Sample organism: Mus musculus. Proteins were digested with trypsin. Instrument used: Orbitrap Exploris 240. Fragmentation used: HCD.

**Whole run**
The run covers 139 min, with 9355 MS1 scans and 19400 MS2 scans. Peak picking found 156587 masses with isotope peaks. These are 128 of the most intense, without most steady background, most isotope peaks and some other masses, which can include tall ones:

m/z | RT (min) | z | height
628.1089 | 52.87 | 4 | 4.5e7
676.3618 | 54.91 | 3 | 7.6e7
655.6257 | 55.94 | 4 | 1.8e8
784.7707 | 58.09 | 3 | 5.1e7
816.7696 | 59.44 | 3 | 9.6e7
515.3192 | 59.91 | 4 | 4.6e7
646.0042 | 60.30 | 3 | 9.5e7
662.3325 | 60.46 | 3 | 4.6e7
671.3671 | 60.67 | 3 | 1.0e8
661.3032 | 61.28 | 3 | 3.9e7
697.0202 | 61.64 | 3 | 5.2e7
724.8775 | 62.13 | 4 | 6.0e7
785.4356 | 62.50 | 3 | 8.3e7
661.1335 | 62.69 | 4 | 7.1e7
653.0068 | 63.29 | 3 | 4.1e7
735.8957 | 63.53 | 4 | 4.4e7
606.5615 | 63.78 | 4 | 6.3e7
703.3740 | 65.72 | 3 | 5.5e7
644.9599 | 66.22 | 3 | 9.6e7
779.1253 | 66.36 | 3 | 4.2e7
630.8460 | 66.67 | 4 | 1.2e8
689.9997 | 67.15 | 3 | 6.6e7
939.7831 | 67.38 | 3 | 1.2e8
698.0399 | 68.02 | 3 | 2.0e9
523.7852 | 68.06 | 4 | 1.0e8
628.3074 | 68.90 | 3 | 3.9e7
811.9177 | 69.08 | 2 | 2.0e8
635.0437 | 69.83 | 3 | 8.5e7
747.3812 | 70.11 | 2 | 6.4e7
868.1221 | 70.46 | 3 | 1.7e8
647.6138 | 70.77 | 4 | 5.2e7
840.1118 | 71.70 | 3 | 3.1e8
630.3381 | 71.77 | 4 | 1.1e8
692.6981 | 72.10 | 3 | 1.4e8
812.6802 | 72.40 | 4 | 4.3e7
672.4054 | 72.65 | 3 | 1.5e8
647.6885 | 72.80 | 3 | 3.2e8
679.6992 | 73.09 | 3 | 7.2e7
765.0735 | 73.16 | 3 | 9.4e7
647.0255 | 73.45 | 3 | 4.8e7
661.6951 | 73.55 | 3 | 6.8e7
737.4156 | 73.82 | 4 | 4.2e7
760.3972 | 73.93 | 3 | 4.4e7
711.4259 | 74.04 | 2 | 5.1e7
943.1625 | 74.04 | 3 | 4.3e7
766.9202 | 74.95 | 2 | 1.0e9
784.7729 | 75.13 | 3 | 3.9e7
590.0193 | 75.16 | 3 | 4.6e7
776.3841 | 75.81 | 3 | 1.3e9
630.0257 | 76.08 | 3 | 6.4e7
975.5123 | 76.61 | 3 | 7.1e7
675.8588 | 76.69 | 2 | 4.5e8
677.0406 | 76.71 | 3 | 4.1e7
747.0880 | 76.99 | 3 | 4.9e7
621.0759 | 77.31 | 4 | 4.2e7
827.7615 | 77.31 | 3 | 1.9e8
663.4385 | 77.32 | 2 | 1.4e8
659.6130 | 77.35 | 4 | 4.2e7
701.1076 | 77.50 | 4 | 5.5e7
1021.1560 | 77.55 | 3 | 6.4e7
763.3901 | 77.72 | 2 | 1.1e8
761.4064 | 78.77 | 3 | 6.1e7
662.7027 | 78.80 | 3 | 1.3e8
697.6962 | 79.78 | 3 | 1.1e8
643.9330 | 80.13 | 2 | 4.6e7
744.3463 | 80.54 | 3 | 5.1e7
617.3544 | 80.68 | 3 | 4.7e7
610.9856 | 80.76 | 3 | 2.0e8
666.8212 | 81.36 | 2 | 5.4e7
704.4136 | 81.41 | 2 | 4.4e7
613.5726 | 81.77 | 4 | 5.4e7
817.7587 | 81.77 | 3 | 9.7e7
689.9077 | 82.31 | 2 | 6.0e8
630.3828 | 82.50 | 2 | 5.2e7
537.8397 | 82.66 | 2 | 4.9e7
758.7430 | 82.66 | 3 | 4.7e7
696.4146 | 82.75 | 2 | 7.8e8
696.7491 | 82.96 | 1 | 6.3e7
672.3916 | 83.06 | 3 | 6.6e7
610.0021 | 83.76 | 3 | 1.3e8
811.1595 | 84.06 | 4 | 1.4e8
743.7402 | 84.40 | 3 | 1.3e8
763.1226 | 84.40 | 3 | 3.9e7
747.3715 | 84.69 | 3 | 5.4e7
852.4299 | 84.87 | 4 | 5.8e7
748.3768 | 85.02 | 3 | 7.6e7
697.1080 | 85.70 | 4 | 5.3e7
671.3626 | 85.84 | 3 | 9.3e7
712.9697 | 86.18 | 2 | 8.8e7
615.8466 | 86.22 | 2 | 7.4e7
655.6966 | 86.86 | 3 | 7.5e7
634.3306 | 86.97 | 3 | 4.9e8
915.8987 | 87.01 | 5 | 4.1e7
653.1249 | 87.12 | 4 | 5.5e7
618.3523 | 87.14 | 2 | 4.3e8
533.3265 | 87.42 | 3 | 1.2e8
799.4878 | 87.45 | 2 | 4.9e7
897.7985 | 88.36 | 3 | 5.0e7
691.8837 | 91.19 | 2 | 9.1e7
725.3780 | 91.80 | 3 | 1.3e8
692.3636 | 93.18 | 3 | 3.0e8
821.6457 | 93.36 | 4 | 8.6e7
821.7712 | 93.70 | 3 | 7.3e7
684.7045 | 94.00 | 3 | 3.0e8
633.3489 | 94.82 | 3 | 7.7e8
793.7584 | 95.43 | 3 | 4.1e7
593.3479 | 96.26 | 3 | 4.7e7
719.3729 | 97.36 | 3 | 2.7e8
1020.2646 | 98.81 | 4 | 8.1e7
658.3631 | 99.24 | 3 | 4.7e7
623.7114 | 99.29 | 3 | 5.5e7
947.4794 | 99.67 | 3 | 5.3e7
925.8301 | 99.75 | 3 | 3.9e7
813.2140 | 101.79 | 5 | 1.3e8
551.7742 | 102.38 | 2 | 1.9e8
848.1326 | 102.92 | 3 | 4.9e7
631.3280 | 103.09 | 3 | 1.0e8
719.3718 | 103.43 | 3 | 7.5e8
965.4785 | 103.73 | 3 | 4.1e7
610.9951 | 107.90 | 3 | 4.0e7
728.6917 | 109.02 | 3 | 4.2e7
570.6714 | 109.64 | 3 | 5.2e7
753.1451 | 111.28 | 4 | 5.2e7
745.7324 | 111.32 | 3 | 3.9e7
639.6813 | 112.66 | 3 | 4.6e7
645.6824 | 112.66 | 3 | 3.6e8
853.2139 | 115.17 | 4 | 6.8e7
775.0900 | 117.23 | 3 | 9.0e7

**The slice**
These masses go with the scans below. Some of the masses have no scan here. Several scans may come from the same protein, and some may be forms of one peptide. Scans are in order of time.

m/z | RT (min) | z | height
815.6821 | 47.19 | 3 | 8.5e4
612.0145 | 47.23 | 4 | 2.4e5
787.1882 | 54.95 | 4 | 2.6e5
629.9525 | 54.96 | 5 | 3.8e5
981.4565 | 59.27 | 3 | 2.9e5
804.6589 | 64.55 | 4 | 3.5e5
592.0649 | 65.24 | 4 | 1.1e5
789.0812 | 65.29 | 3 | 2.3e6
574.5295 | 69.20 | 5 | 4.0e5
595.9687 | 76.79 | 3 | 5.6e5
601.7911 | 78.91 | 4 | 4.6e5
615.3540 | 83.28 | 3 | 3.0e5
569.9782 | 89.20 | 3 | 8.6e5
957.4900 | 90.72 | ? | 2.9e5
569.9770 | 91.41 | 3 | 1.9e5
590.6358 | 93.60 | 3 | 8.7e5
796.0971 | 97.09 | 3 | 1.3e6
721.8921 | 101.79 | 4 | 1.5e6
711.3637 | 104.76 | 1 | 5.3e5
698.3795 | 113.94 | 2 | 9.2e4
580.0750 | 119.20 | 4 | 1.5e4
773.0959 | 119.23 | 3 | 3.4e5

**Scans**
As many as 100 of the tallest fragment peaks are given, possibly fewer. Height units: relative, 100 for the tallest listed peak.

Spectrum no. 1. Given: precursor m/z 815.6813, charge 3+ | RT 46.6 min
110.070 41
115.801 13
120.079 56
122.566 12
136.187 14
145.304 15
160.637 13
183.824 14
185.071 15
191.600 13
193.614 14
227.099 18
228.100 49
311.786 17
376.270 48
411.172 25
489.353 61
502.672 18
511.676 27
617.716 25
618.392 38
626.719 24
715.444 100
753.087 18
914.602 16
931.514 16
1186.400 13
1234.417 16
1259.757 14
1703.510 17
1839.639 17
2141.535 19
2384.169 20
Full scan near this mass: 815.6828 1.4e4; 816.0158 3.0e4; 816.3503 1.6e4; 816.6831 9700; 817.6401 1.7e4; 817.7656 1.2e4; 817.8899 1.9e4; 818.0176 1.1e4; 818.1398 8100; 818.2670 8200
Match: HSWHDEDDETFDESPELK[TMT6plex]
Match probability: 90%
Source protein: Protein piccolo (Pclo, Q9QYX7)
Peak identities:
376.270	y1
489.353	y2
618.392	y3
715.444	y4
931.514	y6
411.172	b3
511.676	b8^2+
626.719	b10^2+
502.672	b8-H2O^2+
1234.417	b10-H2O
617.716	b10-H2O^2+
227.099	int. PE
110.070	imm(H)
120.079	imm(F)

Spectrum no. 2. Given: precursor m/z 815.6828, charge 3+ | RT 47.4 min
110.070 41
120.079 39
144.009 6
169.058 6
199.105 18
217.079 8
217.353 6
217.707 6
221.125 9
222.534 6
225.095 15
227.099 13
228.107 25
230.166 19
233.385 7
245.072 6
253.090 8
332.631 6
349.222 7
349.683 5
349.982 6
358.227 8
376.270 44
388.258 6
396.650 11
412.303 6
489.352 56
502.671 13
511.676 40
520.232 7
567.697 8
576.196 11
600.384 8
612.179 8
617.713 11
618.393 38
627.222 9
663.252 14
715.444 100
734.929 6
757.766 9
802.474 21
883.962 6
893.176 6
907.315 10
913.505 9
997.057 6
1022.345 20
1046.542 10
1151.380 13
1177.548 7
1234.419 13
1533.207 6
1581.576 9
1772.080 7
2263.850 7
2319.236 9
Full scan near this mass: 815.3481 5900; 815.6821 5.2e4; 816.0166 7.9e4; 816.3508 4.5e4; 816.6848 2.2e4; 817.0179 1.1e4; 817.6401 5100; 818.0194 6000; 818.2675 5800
The same precursor as scan 1. Shared peaks include that scan's b8^2+, y1, y2, y3 and y4.
Match: HSWHDEDDETFDESPELK[TMT6plex]
Match probability: 99%
Source protein: Protein piccolo (Pclo, Q9QYX7)
Peak identities:
376.270	y1
489.352	y2
618.393	y3
715.444	y4
358.227	y4^2+
802.474	y5
1046.542	y7
225.095	b2
663.252	b5
396.650	b6^2+
907.315	b7
1022.345	b8
511.676	b8^2+
1151.380	b9
576.196	b9^2+
757.766	b12^2+
600.384	y3-H2O
349.222	y4-H2O^2+
913.505	y6-H2O
502.671	b8-H2O^2+
1234.419	b10-H2O
617.713	b10-H2O^2+
199.105	int. PE-CO
217.079	int. ES
227.099	int. PE
245.072	int. DE
253.090	int. HD
110.070	imm(H)
120.079	imm(F)
230.166	intact tag

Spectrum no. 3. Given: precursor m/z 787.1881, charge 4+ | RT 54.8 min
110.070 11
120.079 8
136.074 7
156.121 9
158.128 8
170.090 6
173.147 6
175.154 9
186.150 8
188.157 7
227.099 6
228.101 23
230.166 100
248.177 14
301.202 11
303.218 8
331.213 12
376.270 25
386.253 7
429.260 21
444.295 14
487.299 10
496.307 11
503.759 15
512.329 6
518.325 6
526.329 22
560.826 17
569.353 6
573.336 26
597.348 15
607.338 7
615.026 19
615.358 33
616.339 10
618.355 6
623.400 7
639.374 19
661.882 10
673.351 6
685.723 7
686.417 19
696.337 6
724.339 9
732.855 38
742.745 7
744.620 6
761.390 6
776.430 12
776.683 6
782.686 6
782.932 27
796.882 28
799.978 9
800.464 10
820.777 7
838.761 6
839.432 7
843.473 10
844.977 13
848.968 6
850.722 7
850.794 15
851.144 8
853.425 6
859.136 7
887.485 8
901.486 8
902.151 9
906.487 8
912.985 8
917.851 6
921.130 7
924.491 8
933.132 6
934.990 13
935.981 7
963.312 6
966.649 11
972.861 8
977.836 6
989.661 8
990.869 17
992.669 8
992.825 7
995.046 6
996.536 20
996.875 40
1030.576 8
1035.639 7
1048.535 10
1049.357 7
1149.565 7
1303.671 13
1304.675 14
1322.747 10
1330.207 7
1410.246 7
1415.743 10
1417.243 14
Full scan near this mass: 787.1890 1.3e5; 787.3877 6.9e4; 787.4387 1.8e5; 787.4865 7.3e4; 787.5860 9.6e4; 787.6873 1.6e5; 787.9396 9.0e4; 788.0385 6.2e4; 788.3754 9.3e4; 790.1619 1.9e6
Match: [TMT6plex]-TIELNSTVTDK[TMT6plex]YSAESSQK[TMT6plex]K[TMT6plex]
Match probability: 90%
Source protein: Protein piccolo (Pclo, Q9QYX7)
Peak identities:
376.270	y1
1035.639	y5
518.325	y5^2+
1322.747	y8
661.882	y8^2+
615.026	y10^3+
820.777	y16^3+
901.486	y18^3+
331.213	b1
444.295	b2
573.336	b3
686.417	b4
800.464	b5
887.485	b6
1303.671	b10
303.218	a1
782.686	parent-H2O^4+
782.932	parent-NH3^4+
136.074	imm(Y)
230.166	intact tag
615.358	y10^3+ isotope
1304.675	b10 isotope

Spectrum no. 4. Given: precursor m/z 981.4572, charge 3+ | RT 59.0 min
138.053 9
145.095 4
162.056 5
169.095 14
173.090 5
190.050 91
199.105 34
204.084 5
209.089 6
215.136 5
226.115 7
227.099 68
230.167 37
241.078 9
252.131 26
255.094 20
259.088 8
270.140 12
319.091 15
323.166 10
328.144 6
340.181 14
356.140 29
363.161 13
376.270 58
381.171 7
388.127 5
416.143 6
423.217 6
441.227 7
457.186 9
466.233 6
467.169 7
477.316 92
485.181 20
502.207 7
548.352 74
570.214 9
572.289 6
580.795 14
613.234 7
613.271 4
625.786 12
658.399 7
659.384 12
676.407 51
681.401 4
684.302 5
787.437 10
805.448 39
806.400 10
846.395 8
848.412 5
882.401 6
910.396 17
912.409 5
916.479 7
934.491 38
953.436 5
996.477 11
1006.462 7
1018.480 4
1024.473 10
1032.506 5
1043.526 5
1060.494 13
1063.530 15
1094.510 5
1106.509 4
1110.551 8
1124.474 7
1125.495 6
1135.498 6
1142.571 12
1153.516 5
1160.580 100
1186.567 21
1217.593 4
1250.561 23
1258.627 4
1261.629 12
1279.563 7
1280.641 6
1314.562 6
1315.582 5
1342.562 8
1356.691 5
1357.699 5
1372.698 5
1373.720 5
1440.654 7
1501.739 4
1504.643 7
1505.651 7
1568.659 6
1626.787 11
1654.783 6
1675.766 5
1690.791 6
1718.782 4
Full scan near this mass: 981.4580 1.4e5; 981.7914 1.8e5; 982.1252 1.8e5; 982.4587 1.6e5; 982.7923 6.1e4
Match: [Acetyl]-M[Oxidation]EPATAPRPDM[Oxidation]APELTPEEEQATK[TMT6plex]
Match probability: 99%
Source protein: Tyrosine-protein phosphatase non-receptor type 9 (Ptpn9, O35239)
Peak identities:
376.270	y1
477.316	y2
548.352	y3
676.407	y4
805.448	y5
934.491	y6
1063.530	y7
1160.580	y8
580.795	y8^2+
1261.629	y9
190.050	b1
319.091	b2
416.143	b3
912.409	b8
1342.562	b12
1568.659	b14
658.399	y4-H2O
659.384	y4-NH3
787.437	y5-H2O
916.479	y6-H2O
1356.691	y10-H2O
255.094	b2-CH4SO
570.214	b5-H2O
848.412	b8-CH4SO
1060.494	b10-CH4SO
1504.643	b14-CH4SO
1718.782	b16-CH4SO
162.056	a1
1314.562	a12
145.095	int. AT-CO
169.095	int. PA
173.090	int. AT
199.105	int. TP
209.089	int. EP-H2O
215.136	int. LT
227.099	int. EP
241.078	int. EE-H2O
252.131	int. PAT-H2O
259.088	int. EE
270.140	int. PAT
328.144	int. TPE
340.181	int. PEL
356.140	int. PEE
388.127	int. EEE
441.227	int. PELT
457.186	int. TPEE
466.233	int. PRPD
485.181	int. PEEE
613.234	int. PEEEQ
613.271	int. PRPDM[Oxidation]
684.302	int. PRPDM[Oxidation]A
230.167	intact tag
1357.699	y10-H2O isotope
1505.651	b14-CH4SO isotope

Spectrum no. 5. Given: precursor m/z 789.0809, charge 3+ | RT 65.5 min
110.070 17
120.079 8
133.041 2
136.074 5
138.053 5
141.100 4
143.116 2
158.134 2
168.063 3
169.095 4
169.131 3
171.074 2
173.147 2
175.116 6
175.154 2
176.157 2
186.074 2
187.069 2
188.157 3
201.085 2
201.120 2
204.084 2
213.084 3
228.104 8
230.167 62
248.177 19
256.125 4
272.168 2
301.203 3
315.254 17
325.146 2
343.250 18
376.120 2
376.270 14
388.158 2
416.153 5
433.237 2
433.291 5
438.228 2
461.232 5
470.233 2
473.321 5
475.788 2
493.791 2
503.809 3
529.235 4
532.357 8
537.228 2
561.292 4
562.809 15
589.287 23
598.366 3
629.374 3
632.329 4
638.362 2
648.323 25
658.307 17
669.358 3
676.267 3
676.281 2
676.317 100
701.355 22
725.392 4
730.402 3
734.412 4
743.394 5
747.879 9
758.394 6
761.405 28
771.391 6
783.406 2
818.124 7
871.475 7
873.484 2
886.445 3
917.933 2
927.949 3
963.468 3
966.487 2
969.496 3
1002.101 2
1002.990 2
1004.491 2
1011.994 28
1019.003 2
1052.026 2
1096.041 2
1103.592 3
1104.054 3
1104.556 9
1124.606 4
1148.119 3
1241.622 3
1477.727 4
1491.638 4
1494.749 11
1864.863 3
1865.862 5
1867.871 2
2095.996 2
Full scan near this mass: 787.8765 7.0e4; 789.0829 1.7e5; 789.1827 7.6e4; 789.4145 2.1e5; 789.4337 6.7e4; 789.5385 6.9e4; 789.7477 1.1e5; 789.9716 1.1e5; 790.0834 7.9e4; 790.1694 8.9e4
Match: [TMT6plex]-LPASC[Carbamidomethyl]LPASDSFRSDVGK[TMT6plex]
Match probability: 99%
Source protein: WD repeat-containing protein 7 (Wdr7, Q920I9)
Peak identities:
376.270	y1
433.291	y2
532.357	y3
734.412	y5
1124.606	y8
562.809	y8^2+
1494.749	y12
747.879	y12^2+
927.949	y15^2+
963.468	y16^2+
1011.994	y17^2+
343.250	b1
598.366	b4
758.394	b5
871.475	b6
1241.622	b10
629.374	y4-H2O
873.484	y6-NH3
1477.727	y12-NH3
1002.990	y17-H2O^2+
315.254	a1
730.402	a5
783.406	parent-NH3^3+
256.125	int. PAS
416.153	int. PASC[Carbamidomethyl]
529.235	int. PASC[Carbamidomethyl]L
120.079	imm(F)
133.041	imm(C(cam))
230.167	intact tag

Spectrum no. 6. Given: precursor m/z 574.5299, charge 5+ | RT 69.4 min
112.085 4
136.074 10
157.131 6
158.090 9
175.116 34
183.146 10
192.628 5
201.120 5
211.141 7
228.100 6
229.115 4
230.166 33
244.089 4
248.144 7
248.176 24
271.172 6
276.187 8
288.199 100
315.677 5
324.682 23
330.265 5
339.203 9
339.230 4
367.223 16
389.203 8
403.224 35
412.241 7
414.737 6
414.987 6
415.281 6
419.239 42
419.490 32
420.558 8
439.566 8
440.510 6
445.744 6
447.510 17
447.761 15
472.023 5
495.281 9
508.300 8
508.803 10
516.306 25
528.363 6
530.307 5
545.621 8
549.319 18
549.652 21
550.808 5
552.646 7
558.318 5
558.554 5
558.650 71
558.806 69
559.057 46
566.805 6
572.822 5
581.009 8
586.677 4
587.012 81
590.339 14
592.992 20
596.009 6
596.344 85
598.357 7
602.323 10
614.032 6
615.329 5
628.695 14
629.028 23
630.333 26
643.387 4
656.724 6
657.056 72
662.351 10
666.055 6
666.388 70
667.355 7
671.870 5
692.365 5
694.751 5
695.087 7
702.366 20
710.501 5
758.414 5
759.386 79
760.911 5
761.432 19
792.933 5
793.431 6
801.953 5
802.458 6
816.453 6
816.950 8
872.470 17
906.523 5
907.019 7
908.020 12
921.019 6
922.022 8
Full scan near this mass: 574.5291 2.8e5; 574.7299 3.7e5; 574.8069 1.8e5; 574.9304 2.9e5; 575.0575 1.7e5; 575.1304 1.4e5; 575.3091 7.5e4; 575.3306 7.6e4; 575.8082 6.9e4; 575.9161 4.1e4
Match: [TMT6plex]-HQYK[TMT6plex]EN[Deamidated]GK[TMT6plex]LPLIGDAIDLR
Match probability: 98%
Source protein: Protein piccolo (Pclo, Q9QYX7)
Peak identities:
175.116	y1
288.199	y2
403.224	y3
516.306	y4
702.366	y6
759.386	y7
872.470	y8
367.223	b1
495.281	b2
248.144	b2^2+
508.300	b4^2+
339.203	b4^3+
572.822	b5^2+
630.333	b6^2+
420.558	b6^3+
439.566	b7^3+
558.650	b8^3+
596.344	b9^3+
628.695	b10^3+
666.388	b11^3+
761.432	b14^3+
158.090	y1-NH3
271.172	y2-NH3
339.230	a1
183.146	int. LP-CO
201.120	int. ID-CO
211.141	int. LP
229.115	int. ID
244.089	int. GDA
415.281	int. GK[TMT6plex]
528.363	int. GK[TMT6plex]L
530.307	int. N[Deamidated]GK[TMT6plex]
602.323	int. K[TMT6plex]EN[Deamidated]
643.387	int. N[Deamidated]GK[TMT6plex]L
112.085	imm(R-NH3)
136.074	imm(Y)
230.166	intact tag
508.803	b4^2+ isotope
629.028	b10^3+ isotope

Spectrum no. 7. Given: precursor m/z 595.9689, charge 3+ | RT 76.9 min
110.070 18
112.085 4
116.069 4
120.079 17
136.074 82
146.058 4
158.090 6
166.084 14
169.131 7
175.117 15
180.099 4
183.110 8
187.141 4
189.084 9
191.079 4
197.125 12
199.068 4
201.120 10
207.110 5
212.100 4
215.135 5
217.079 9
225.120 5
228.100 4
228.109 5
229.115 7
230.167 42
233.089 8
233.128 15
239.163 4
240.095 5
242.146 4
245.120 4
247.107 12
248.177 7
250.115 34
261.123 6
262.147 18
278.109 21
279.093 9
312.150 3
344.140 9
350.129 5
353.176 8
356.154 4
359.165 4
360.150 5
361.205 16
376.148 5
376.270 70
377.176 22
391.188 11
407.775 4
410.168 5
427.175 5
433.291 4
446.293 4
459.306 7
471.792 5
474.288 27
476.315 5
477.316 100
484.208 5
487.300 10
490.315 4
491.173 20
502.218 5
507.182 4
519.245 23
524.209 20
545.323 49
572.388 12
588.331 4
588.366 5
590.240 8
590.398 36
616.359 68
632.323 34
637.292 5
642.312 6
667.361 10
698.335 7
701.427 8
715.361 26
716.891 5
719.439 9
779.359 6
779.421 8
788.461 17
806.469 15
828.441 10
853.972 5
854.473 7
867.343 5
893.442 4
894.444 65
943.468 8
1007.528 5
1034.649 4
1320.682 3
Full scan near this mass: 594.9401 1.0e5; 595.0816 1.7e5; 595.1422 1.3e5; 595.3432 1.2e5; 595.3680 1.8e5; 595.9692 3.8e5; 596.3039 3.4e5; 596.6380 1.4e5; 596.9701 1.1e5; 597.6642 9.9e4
Match: [TMT6plex]-MLAAYDLM[Oxidation]IQESR
Match probability: 99%
Source protein: Inactive phospholipase C-like protein 1 (Plcl1, Q3USB7)
Peak identities:
175.117	y1
262.147	y2
391.188	y3
519.245	y4
632.323	y5
779.359	y6
361.205	b1
474.288	b2
545.323	b3
616.359	b4
779.421	b5
894.444	b6
1007.528	b7
158.090	y1-NH3
245.120	y2-NH3
502.218	y4-NH3
715.361	y6-CH4SO
828.441	y7-CH4SO
943.468	y8-CH4SO
446.293	a2
588.366	a4
893.442	parent^2+
350.129	int. AYD
376.148	int. DLM[Oxidation]
112.085	imm(R-NH3)
136.074	imm(Y)
230.167	intact tag

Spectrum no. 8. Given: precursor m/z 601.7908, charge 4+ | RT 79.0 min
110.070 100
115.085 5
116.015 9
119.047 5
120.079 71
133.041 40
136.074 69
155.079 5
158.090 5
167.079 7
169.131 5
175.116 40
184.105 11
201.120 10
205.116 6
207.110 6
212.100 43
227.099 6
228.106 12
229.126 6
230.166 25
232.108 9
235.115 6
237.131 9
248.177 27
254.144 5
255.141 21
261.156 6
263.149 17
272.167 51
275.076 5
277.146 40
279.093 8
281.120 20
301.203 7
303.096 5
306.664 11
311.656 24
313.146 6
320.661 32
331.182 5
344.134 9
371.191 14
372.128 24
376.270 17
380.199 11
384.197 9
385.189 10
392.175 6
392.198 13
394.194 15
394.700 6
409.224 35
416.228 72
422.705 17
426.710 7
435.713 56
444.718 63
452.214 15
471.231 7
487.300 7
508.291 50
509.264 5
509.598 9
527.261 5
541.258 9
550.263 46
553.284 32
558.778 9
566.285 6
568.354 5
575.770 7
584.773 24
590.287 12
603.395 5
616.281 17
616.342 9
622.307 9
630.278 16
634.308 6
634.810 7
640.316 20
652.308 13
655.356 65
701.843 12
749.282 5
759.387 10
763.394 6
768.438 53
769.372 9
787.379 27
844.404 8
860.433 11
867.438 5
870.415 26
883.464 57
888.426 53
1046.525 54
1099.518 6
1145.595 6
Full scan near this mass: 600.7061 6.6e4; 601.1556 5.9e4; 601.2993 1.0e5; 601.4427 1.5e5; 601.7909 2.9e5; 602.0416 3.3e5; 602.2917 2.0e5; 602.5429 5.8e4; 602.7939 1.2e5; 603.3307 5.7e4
Match: [TMT6plex]-AN[Deamidated]HSFTPNC[Carbamidomethyl]VYDLFVHPR
Match probability: 99%
Source protein: Histone-lysine N-methyltransferase SETD7 (Setd7, Q8VHL1)
Peak identities:
175.116	y1
272.167	y2
409.224	y3
205.116	y3^2+
508.291	y4
655.356	y5
768.438	y6
883.464	y7
1046.525	y8
1145.595	y9
301.203	b1
416.228	b2
553.284	b3
277.146	b3^2+
640.316	b4
320.661	b4^2+
787.379	b5
394.194	b5^2+
888.426	b6
444.718	b6^2+
1099.518	b8
550.263	b8^2+
630.278	b9^2+
158.090	y1-NH3
255.141	y2-NH3
392.198	y3-NH3
622.307	b4-H2O
311.656	b4-H2O^2+
769.372	b5-H2O
385.189	b5-H2O^2+
870.415	b6-H2O
435.713	b6-H2O^2+
541.258	b8-H2O^2+
759.387	a5
860.433	a6
184.105	int. PN-CO
212.100	int. PN
235.115	int. HP
237.131	int. VH
261.156	int. LF
275.076	int. NC[Carbamidomethyl]
279.093	int. YD
313.146	int. TPN
372.128	int. PNC[Carbamidomethyl]
384.197	int. FVH
392.175	int. YDL
749.282	int. PNC[Carbamidomethyl]VYD
110.070	imm(H)
120.079	imm(F)
133.041	imm(C(cam))
136.074	imm(Y)
230.166	intact tag

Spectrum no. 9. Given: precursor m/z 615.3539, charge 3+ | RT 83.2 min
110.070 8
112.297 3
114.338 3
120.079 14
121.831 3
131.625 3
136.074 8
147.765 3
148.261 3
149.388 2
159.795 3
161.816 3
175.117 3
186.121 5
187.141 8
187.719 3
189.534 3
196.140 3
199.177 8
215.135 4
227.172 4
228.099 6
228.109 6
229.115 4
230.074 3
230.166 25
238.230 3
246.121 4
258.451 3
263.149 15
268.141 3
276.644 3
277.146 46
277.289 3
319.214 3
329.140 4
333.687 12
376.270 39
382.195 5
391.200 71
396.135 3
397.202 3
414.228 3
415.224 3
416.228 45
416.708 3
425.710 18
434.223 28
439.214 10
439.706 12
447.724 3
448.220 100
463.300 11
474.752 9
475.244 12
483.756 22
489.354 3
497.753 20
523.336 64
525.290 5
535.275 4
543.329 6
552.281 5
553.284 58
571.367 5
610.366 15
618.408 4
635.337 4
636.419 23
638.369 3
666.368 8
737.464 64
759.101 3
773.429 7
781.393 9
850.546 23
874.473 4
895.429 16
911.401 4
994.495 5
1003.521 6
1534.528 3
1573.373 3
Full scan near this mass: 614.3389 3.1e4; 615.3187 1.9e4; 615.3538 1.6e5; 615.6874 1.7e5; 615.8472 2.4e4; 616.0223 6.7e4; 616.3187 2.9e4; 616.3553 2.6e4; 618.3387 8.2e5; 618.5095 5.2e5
Match: [TMT6plex]-AN[Deamidated]HLDNVITIFK[TMT6plex]
Match probability: 98%
Source protein: Protein arginine N-methyltransferase 8 (Prmt8, Q6PAK3)
Peak identities:
376.270	y1
523.336	y2
636.419	y3
737.464	y4
850.546	y5
416.228	b2
553.284	b3
277.146	b3^2+
666.368	b4
333.687	b4^2+
781.393	b5
391.200	b5^2+
895.429	b6
448.220	b6^2+
994.495	b7
497.753	b7^2+
618.408	y3-H2O
535.275	b3-H2O
268.141	b3-H2O^2+
382.195	b5-H2O^2+
439.214	b6-H2O^2+
439.706	b6-NH3^2+
525.290	a3
638.369	a4
187.141	int. IT-CO
215.135	int. IT
229.115	int. LD
230.074	int. DN
329.140	int. DNV
110.070	imm(H)
120.079	imm(F)
230.166	intact tag

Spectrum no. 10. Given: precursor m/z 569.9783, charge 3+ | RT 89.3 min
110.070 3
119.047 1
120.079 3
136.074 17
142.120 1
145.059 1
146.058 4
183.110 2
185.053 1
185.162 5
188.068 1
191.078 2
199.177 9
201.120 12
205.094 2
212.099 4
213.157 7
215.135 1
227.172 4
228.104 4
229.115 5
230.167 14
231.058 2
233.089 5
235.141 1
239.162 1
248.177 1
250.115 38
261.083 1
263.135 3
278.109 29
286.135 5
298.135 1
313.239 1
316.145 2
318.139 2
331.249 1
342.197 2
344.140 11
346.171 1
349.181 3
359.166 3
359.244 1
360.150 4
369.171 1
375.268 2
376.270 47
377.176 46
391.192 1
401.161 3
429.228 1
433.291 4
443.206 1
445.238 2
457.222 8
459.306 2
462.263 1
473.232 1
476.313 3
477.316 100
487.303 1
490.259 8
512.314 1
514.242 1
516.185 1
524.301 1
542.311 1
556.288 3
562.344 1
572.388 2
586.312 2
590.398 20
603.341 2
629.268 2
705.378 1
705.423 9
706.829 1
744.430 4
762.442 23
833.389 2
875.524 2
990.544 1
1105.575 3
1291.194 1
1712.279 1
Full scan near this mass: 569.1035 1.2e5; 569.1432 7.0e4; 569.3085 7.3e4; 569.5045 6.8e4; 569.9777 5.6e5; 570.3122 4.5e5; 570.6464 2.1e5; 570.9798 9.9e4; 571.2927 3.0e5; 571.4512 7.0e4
Match: NYVLIDDIGDITK[TMT6plex]
Match probability: 99%
Source protein: Protein piccolo (Pclo, Q9QYX7)
Peak identities:
376.270	y1
477.316	y2
239.162	y2^2+
590.398	y3
705.423	y4
762.442	y5
875.524	y6
990.544	y7
1105.575	y8
278.109	b2
377.176	b3
490.259	b4
603.341	b5
833.389	b7
359.244	y1-NH3
459.306	y2-H2O
572.388	y3-H2O
744.430	y5-H2O
261.083	b2-NH3
359.166	b3-H2O
360.150	b3-NH3
473.232	b4-NH3
586.312	b5-NH3
250.115	a2
349.181	a3
462.263	a4
185.162	int. VL-CO
199.177	int. LI-CO
201.120	int. ID-CO
213.157	int. VL
215.135	int. IT
227.172	int. LI
229.115	int. ID
231.058	int. DD
235.141	int. YV-CO
263.135	int. YV
286.135	int. DIG
342.197	int. LID
344.140	int. IDD
401.161	int. DDIG
457.222	int. LIDD
136.074	imm(Y)
230.167	intact tag

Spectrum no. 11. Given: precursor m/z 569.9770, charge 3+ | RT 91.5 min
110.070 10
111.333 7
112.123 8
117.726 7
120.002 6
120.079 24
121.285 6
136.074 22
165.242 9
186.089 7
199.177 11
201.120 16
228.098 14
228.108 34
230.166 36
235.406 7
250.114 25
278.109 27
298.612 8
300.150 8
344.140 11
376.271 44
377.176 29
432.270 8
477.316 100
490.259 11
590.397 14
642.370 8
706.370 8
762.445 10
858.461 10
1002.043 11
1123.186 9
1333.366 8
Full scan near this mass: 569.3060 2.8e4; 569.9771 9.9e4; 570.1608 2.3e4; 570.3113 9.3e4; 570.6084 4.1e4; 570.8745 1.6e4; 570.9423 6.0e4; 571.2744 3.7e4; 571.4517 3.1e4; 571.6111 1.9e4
The same precursor as scan 10, but 2 min later. Shared peaks include that scan's b2, b3, b4, y1, y2, y3 and y5.
Match: NYVLIDDIGDITK[TMT6plex]
Match probability: 99%
Source protein: Protein piccolo (Pclo, Q9QYX7)
Peak identities:
376.271	y1
477.316	y2
590.397	y3
762.445	y5
278.109	b2
377.176	b3
490.259	b4
250.114	a2
344.140	int. IDD
136.074	imm(Y)
230.166	intact tag

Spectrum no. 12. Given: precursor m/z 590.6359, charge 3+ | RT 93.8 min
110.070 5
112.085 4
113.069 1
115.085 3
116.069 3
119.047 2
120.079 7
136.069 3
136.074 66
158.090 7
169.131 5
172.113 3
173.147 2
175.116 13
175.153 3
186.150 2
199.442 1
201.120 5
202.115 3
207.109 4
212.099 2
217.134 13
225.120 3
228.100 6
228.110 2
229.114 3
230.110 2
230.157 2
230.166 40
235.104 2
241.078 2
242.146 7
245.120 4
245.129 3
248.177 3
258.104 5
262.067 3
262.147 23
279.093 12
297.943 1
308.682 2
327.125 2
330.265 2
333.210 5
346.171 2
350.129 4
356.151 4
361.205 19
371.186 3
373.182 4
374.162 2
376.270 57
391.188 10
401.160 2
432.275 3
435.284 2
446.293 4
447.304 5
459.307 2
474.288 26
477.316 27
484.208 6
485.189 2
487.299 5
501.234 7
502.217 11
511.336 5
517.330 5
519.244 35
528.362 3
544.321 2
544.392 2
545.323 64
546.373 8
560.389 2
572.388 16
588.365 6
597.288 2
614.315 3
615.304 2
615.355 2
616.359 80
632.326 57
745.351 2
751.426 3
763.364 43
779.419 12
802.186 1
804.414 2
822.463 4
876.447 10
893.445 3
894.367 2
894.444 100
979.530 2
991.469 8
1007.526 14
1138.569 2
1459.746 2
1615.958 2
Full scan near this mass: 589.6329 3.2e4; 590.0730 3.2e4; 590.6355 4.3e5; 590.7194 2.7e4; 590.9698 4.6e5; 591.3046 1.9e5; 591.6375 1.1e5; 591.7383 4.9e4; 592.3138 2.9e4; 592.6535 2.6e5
Compared with scan 7, the neutral mass is about 16.00 Da lighter. Shared peaks include that scan's b5, b6, b7, y1, y2, y3, y4 and y5. Shifted by that mass: scan 7's y6 to 763.364.
Match: [TMT6plex]-MLAAYDLMIQESR
Match probability: 99%
Source protein: Inactive phospholipase C-like protein 1 (Plcl1, Q3USB7)
Peak identities:
175.116	y1
262.147	y2
391.188	y3
519.244	y4
632.326	y5
763.364	y6
876.447	y7
991.469	y8
361.205	b1
474.288	b2
545.323	b3
616.359	b4
779.419	b5
894.444	b6
1007.526	b7
1138.569	b8
158.090	y1-NH3
245.120	y2-NH3
374.162	y3-NH3
501.234	y4-H2O
502.217	y4-NH3
614.315	y5-H2O
615.304	y5-NH3
745.351	y6-H2O
333.210	a1
446.293	a2
517.330	a3
588.365	a4
751.426	a5
979.530	a7
201.120	int. DL-CO
207.109	int. AY-CO
217.134	int. LM-CO
229.114	int. DL
230.110	int. QE-CO
235.104	int. AY
242.146	int. IQ
245.129	int. LM
258.104	int. QE
279.093	int. YD
350.129	int. AYD
371.186	int. IQE
373.182	int. MIQ
112.085	imm(R-NH3)
136.074	imm(Y)
230.166	intact tag

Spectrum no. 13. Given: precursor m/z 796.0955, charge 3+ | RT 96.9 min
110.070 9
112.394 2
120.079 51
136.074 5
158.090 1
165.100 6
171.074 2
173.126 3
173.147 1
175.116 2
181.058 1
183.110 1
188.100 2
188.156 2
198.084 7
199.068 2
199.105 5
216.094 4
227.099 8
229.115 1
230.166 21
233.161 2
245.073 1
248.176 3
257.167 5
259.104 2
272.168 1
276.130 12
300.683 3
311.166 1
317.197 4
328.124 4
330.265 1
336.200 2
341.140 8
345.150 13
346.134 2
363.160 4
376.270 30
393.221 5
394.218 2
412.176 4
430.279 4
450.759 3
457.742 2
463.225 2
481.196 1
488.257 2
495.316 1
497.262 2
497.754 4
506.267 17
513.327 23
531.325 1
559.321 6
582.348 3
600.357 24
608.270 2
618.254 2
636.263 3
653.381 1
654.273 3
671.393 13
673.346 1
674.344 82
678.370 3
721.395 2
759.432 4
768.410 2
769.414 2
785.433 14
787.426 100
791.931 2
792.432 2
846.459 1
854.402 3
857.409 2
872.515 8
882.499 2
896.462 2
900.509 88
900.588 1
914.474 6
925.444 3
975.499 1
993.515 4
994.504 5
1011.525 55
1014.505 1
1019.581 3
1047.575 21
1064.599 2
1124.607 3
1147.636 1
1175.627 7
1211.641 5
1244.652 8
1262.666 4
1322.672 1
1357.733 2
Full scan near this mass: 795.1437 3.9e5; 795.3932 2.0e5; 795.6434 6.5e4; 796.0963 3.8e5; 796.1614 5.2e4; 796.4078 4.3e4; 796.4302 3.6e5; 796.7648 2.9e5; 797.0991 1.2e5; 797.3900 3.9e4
Match: [TMT6plex]-SLEDLIFQSLPENASHK[TMT6plex]
Match probability: 99%
Source protein: Arginyl-tRNA--protein transferase 1 (Ate1, Q9Z2A5)
Peak identities:
376.270	y1
513.327	y2
257.167	y2^2+
600.357	y3
300.683	y3^2+
671.393	y4
336.200	y4^2+
785.433	y5
393.221	y5^2+
914.474	y6
457.742	y6^2+
1011.525	y7
506.267	y7^2+
1124.607	y8
1211.641	y9
317.197	b1
430.279	b2
559.321	b3
674.344	b4
787.426	b5
900.509	b6
1047.575	b7
1175.627	b8
1262.666	b9
495.316	y2-H2O
582.348	y3-H2O
653.381	y4-H2O
768.410	y5-NH3
896.462	y6-H2O
993.515	y7-H2O
994.504	y7-NH3
497.262	y7-H2O^2+
497.754	y7-NH3^2+
1322.672	y10-NH3
769.414	b5-H2O
882.499	b6-H2O
1244.652	b9-H2O
1357.733	b10-H2O
531.325	a3
759.432	a5
872.515	a6
1019.581	a7
1147.636	a8
188.100	int. QS-CO
198.084	int. QS-H2O
199.105	int. PE-CO
216.094	int. QS
227.099	int. PE
229.115	int. DL
245.073	int. ED
276.130	int. FQ
341.140	int. PEN
345.150	int. FQS-H2O
363.160	int. FQS
412.176	int. PENA
636.263	int. PENASH
110.070	imm(H)
120.079	imm(F)
230.166	intact tag

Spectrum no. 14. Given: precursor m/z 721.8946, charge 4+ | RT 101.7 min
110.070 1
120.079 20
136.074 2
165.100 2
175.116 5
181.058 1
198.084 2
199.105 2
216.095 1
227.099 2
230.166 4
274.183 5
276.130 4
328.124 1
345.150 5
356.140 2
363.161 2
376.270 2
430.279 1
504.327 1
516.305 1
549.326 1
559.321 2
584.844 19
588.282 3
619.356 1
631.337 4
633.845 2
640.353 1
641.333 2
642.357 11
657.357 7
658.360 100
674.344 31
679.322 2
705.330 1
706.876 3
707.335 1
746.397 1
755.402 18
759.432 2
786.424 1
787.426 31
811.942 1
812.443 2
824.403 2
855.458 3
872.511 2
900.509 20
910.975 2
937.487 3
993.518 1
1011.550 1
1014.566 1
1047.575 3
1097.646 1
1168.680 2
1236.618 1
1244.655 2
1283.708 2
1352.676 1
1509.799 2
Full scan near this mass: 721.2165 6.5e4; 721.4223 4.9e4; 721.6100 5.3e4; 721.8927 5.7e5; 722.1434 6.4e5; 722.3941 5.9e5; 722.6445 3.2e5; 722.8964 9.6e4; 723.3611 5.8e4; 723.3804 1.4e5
Compared with scan 13, the neutral mass is about 498.28 Da heavier. Shared peaks include that scan's b2, b3, b4, b5, b6 and b7. Shifted by that mass, divided by the ion's charge: that scan's y5 to 1283.708 (y9 here), y5^2+ to 642.357 (y9^2+ here), y6^2+ to 706.876 (y10^2+ here), y7 to 1509.799 (y11 here), y7^2+ to 755.402 (y11^2+ here).
Match: [TMT6plex]-SLEDLIFQSLPEN[Deamidated]ASHK[TMT6plex]LEVR
Match probability: 99%
Source protein: Arginyl-tRNA--protein transferase 1 (Ate1, Q9Z2A5)
Peak identities:
175.116	y1
274.183	y2
516.305	y4
1097.646	y7
549.326	y7^2+
1168.680	y8
584.844	y8^2+
1283.708	y9
642.357	y9^2+
706.876	y10^2+
1509.799	y11
755.402	y11^2+
811.942	y12^2+
855.458	y13^2+
430.279	b2
559.321	b3
674.344	b4
787.426	b5
900.509	b6
1047.575	b7
633.845	y9-NH3^2+
746.397	y11-H2O^2+
910.975	y14-NH3^2+
1244.655	b9-H2O
759.432	a5
872.511	a6
198.084	int. QS-H2O
199.105	int. PE-CO
216.095	int. QS
227.099	int. PE
276.130	int. FQ
345.150	int. FQS-H2O
363.161	int. FQS
110.070	imm(H)
120.079	imm(F)
230.166	intact tag
812.443	y12^2+ isotope

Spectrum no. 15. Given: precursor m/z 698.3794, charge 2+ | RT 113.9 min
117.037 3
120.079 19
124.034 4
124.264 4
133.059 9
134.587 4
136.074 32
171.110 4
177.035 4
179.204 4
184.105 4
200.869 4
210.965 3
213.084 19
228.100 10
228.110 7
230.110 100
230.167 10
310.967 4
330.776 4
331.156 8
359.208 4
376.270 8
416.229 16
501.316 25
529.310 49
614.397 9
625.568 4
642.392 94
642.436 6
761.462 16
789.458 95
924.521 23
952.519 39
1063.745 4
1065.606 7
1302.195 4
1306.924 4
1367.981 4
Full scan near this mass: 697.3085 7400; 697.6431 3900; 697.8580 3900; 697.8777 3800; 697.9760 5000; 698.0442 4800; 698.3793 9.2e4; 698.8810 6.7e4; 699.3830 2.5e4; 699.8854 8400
Match: [TMT6plex]-EGILFYITPN
Match probability: 99%
Source protein: Sodium- and chloride-dependent GABA transporter 1 (Slc6a1, P31648)
Peak identities:
133.059	y1
230.110	y2
331.156	y3
359.208	b1
416.229	b2
529.310	b3
642.392	b4
789.458	b5
952.519	b6
1065.606	b7
213.084	y2-NH3
501.316	a3
614.397	a4
761.462	a5
924.521	a6
171.110	int. GI
120.079	imm(F)
136.074	imm(Y)
230.167	intact tag

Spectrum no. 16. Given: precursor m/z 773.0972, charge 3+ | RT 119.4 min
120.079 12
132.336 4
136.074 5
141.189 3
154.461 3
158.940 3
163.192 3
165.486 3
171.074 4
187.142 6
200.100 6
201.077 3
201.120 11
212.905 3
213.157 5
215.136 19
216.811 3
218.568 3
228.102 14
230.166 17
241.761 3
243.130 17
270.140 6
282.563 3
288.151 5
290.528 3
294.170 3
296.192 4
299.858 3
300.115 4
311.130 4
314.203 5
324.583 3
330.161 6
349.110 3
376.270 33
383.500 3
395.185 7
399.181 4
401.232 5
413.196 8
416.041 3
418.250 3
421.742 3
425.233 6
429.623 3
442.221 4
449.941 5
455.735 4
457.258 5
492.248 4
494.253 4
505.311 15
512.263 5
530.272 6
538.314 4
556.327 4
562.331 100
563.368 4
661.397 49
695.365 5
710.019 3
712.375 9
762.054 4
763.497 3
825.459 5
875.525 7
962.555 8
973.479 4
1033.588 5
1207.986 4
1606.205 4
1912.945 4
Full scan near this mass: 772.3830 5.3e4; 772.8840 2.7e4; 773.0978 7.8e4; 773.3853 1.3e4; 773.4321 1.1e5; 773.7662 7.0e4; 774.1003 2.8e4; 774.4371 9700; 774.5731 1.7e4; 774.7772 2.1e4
Match: LESTVLSILEAQASTLVGEK[TMT6plex]
Match probability: 90%
Source protein: Protein piccolo (Pclo, Q9QYX7)
Peak identities:
376.270	y1
505.311	y2
562.331	y3
661.397	y4
875.525	y6
962.555	y7
1033.588	y8
243.130	b2
330.161	b3
530.272	b5
413.196	b4-H2O
512.263	b5-H2O
712.375	b7-H2O
825.459	b8-H2O
215.136	a2
200.100	int. AQ
201.120	int. TV
213.157	int. VL
270.140	int. STV-H2O
288.151	int. STV
296.192	int. TVL-H2O
314.203	int. TVL
401.232	int. STVL
442.221	int. LEAQ
230.166	intact tag

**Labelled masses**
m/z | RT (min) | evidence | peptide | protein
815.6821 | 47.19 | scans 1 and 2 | HSWHDEDDETFDESPELK[TMT6plex] | Pclo
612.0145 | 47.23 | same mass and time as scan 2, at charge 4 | HSWHDEDDETFDESPELK[TMT6plex] | Pclo
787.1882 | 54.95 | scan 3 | [TMT6plex]-TIELNSTVTDK[TMT6plex]YSAESSQK[TMT6plex]K[TMT6plex] | Pclo
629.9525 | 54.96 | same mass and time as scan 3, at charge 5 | [TMT6plex]-TIELNSTVTDK[TMT6plex]YSAESSQK[TMT6plex]K[TMT6plex] | Pclo
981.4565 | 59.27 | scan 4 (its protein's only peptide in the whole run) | [Acetyl]-M[Oxidation]EPATAPRPDM[Oxidation]APELTPEEEQATK[TMT6plex] | Ptpn9 (rests on one peptide)
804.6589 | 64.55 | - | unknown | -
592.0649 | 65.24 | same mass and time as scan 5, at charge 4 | [TMT6plex]-LPASC[Carbamidomethyl]LPASDSFRSDVGK[TMT6plex] | Wdr7
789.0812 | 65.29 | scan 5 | [TMT6plex]-LPASC[Carbamidomethyl]LPASDSFRSDVGK[TMT6plex] | Wdr7
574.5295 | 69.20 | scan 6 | [TMT6plex]-HQYK[TMT6plex]EN[Deamidated]GK[TMT6plex]LPLIGDAIDLR | Pclo
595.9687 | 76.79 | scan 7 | [TMT6plex]-MLAAYDLM[Oxidation]IQESR | Plcl1
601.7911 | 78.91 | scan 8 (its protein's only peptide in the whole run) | [TMT6plex]-AN[Deamidated]HSFTPNC[Carbamidomethyl]VYDLFVHPR | Setd7 (rests on one peptide)
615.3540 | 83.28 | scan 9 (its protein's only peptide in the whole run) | [TMT6plex]-AN[Deamidated]HLDNVITIFK[TMT6plex] | Prmt8 (rests on one peptide)
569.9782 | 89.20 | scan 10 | NYVLIDDIGDITK[TMT6plex] | Pclo
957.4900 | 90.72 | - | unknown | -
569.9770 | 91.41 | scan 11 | NYVLIDDIGDITK[TMT6plex] | Pclo
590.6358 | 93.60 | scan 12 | [TMT6plex]-MLAAYDLMIQESR | Plcl1
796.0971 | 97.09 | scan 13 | [TMT6plex]-SLEDLIFQSLPENASHK[TMT6plex] | Ate1
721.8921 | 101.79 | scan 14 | [TMT6plex]-SLEDLIFQSLPEN[Deamidated]ASHK[TMT6plex]LEVR | Ate1
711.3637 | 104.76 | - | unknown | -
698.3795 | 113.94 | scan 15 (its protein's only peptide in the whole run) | [TMT6plex]-EGILFYITPN | Slc6a1 (rests on one peptide)
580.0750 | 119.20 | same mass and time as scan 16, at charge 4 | LESTVLSILEAQASTLVGEK[TMT6plex] | Pclo
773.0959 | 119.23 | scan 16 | LESTVLSILEAQASTLVGEK[TMT6plex] | Pclo

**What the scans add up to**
- Scans 1, 2, 3, 6, 10, 11 and 16: 5 peptides of Protein piccolo (Pclo, Q9QYX7). These scans cover residues 1348-1367, 1562-1579, 1604-1623, 2641-2659 and 3973-3985 of its 5068 residues.
- Scans 13 and 14: 2 peptides of Arginyl-tRNA--protein transferase 1 (Ate1, Q9Z2A5). These scans cover residues 251-271 of its 516 residues.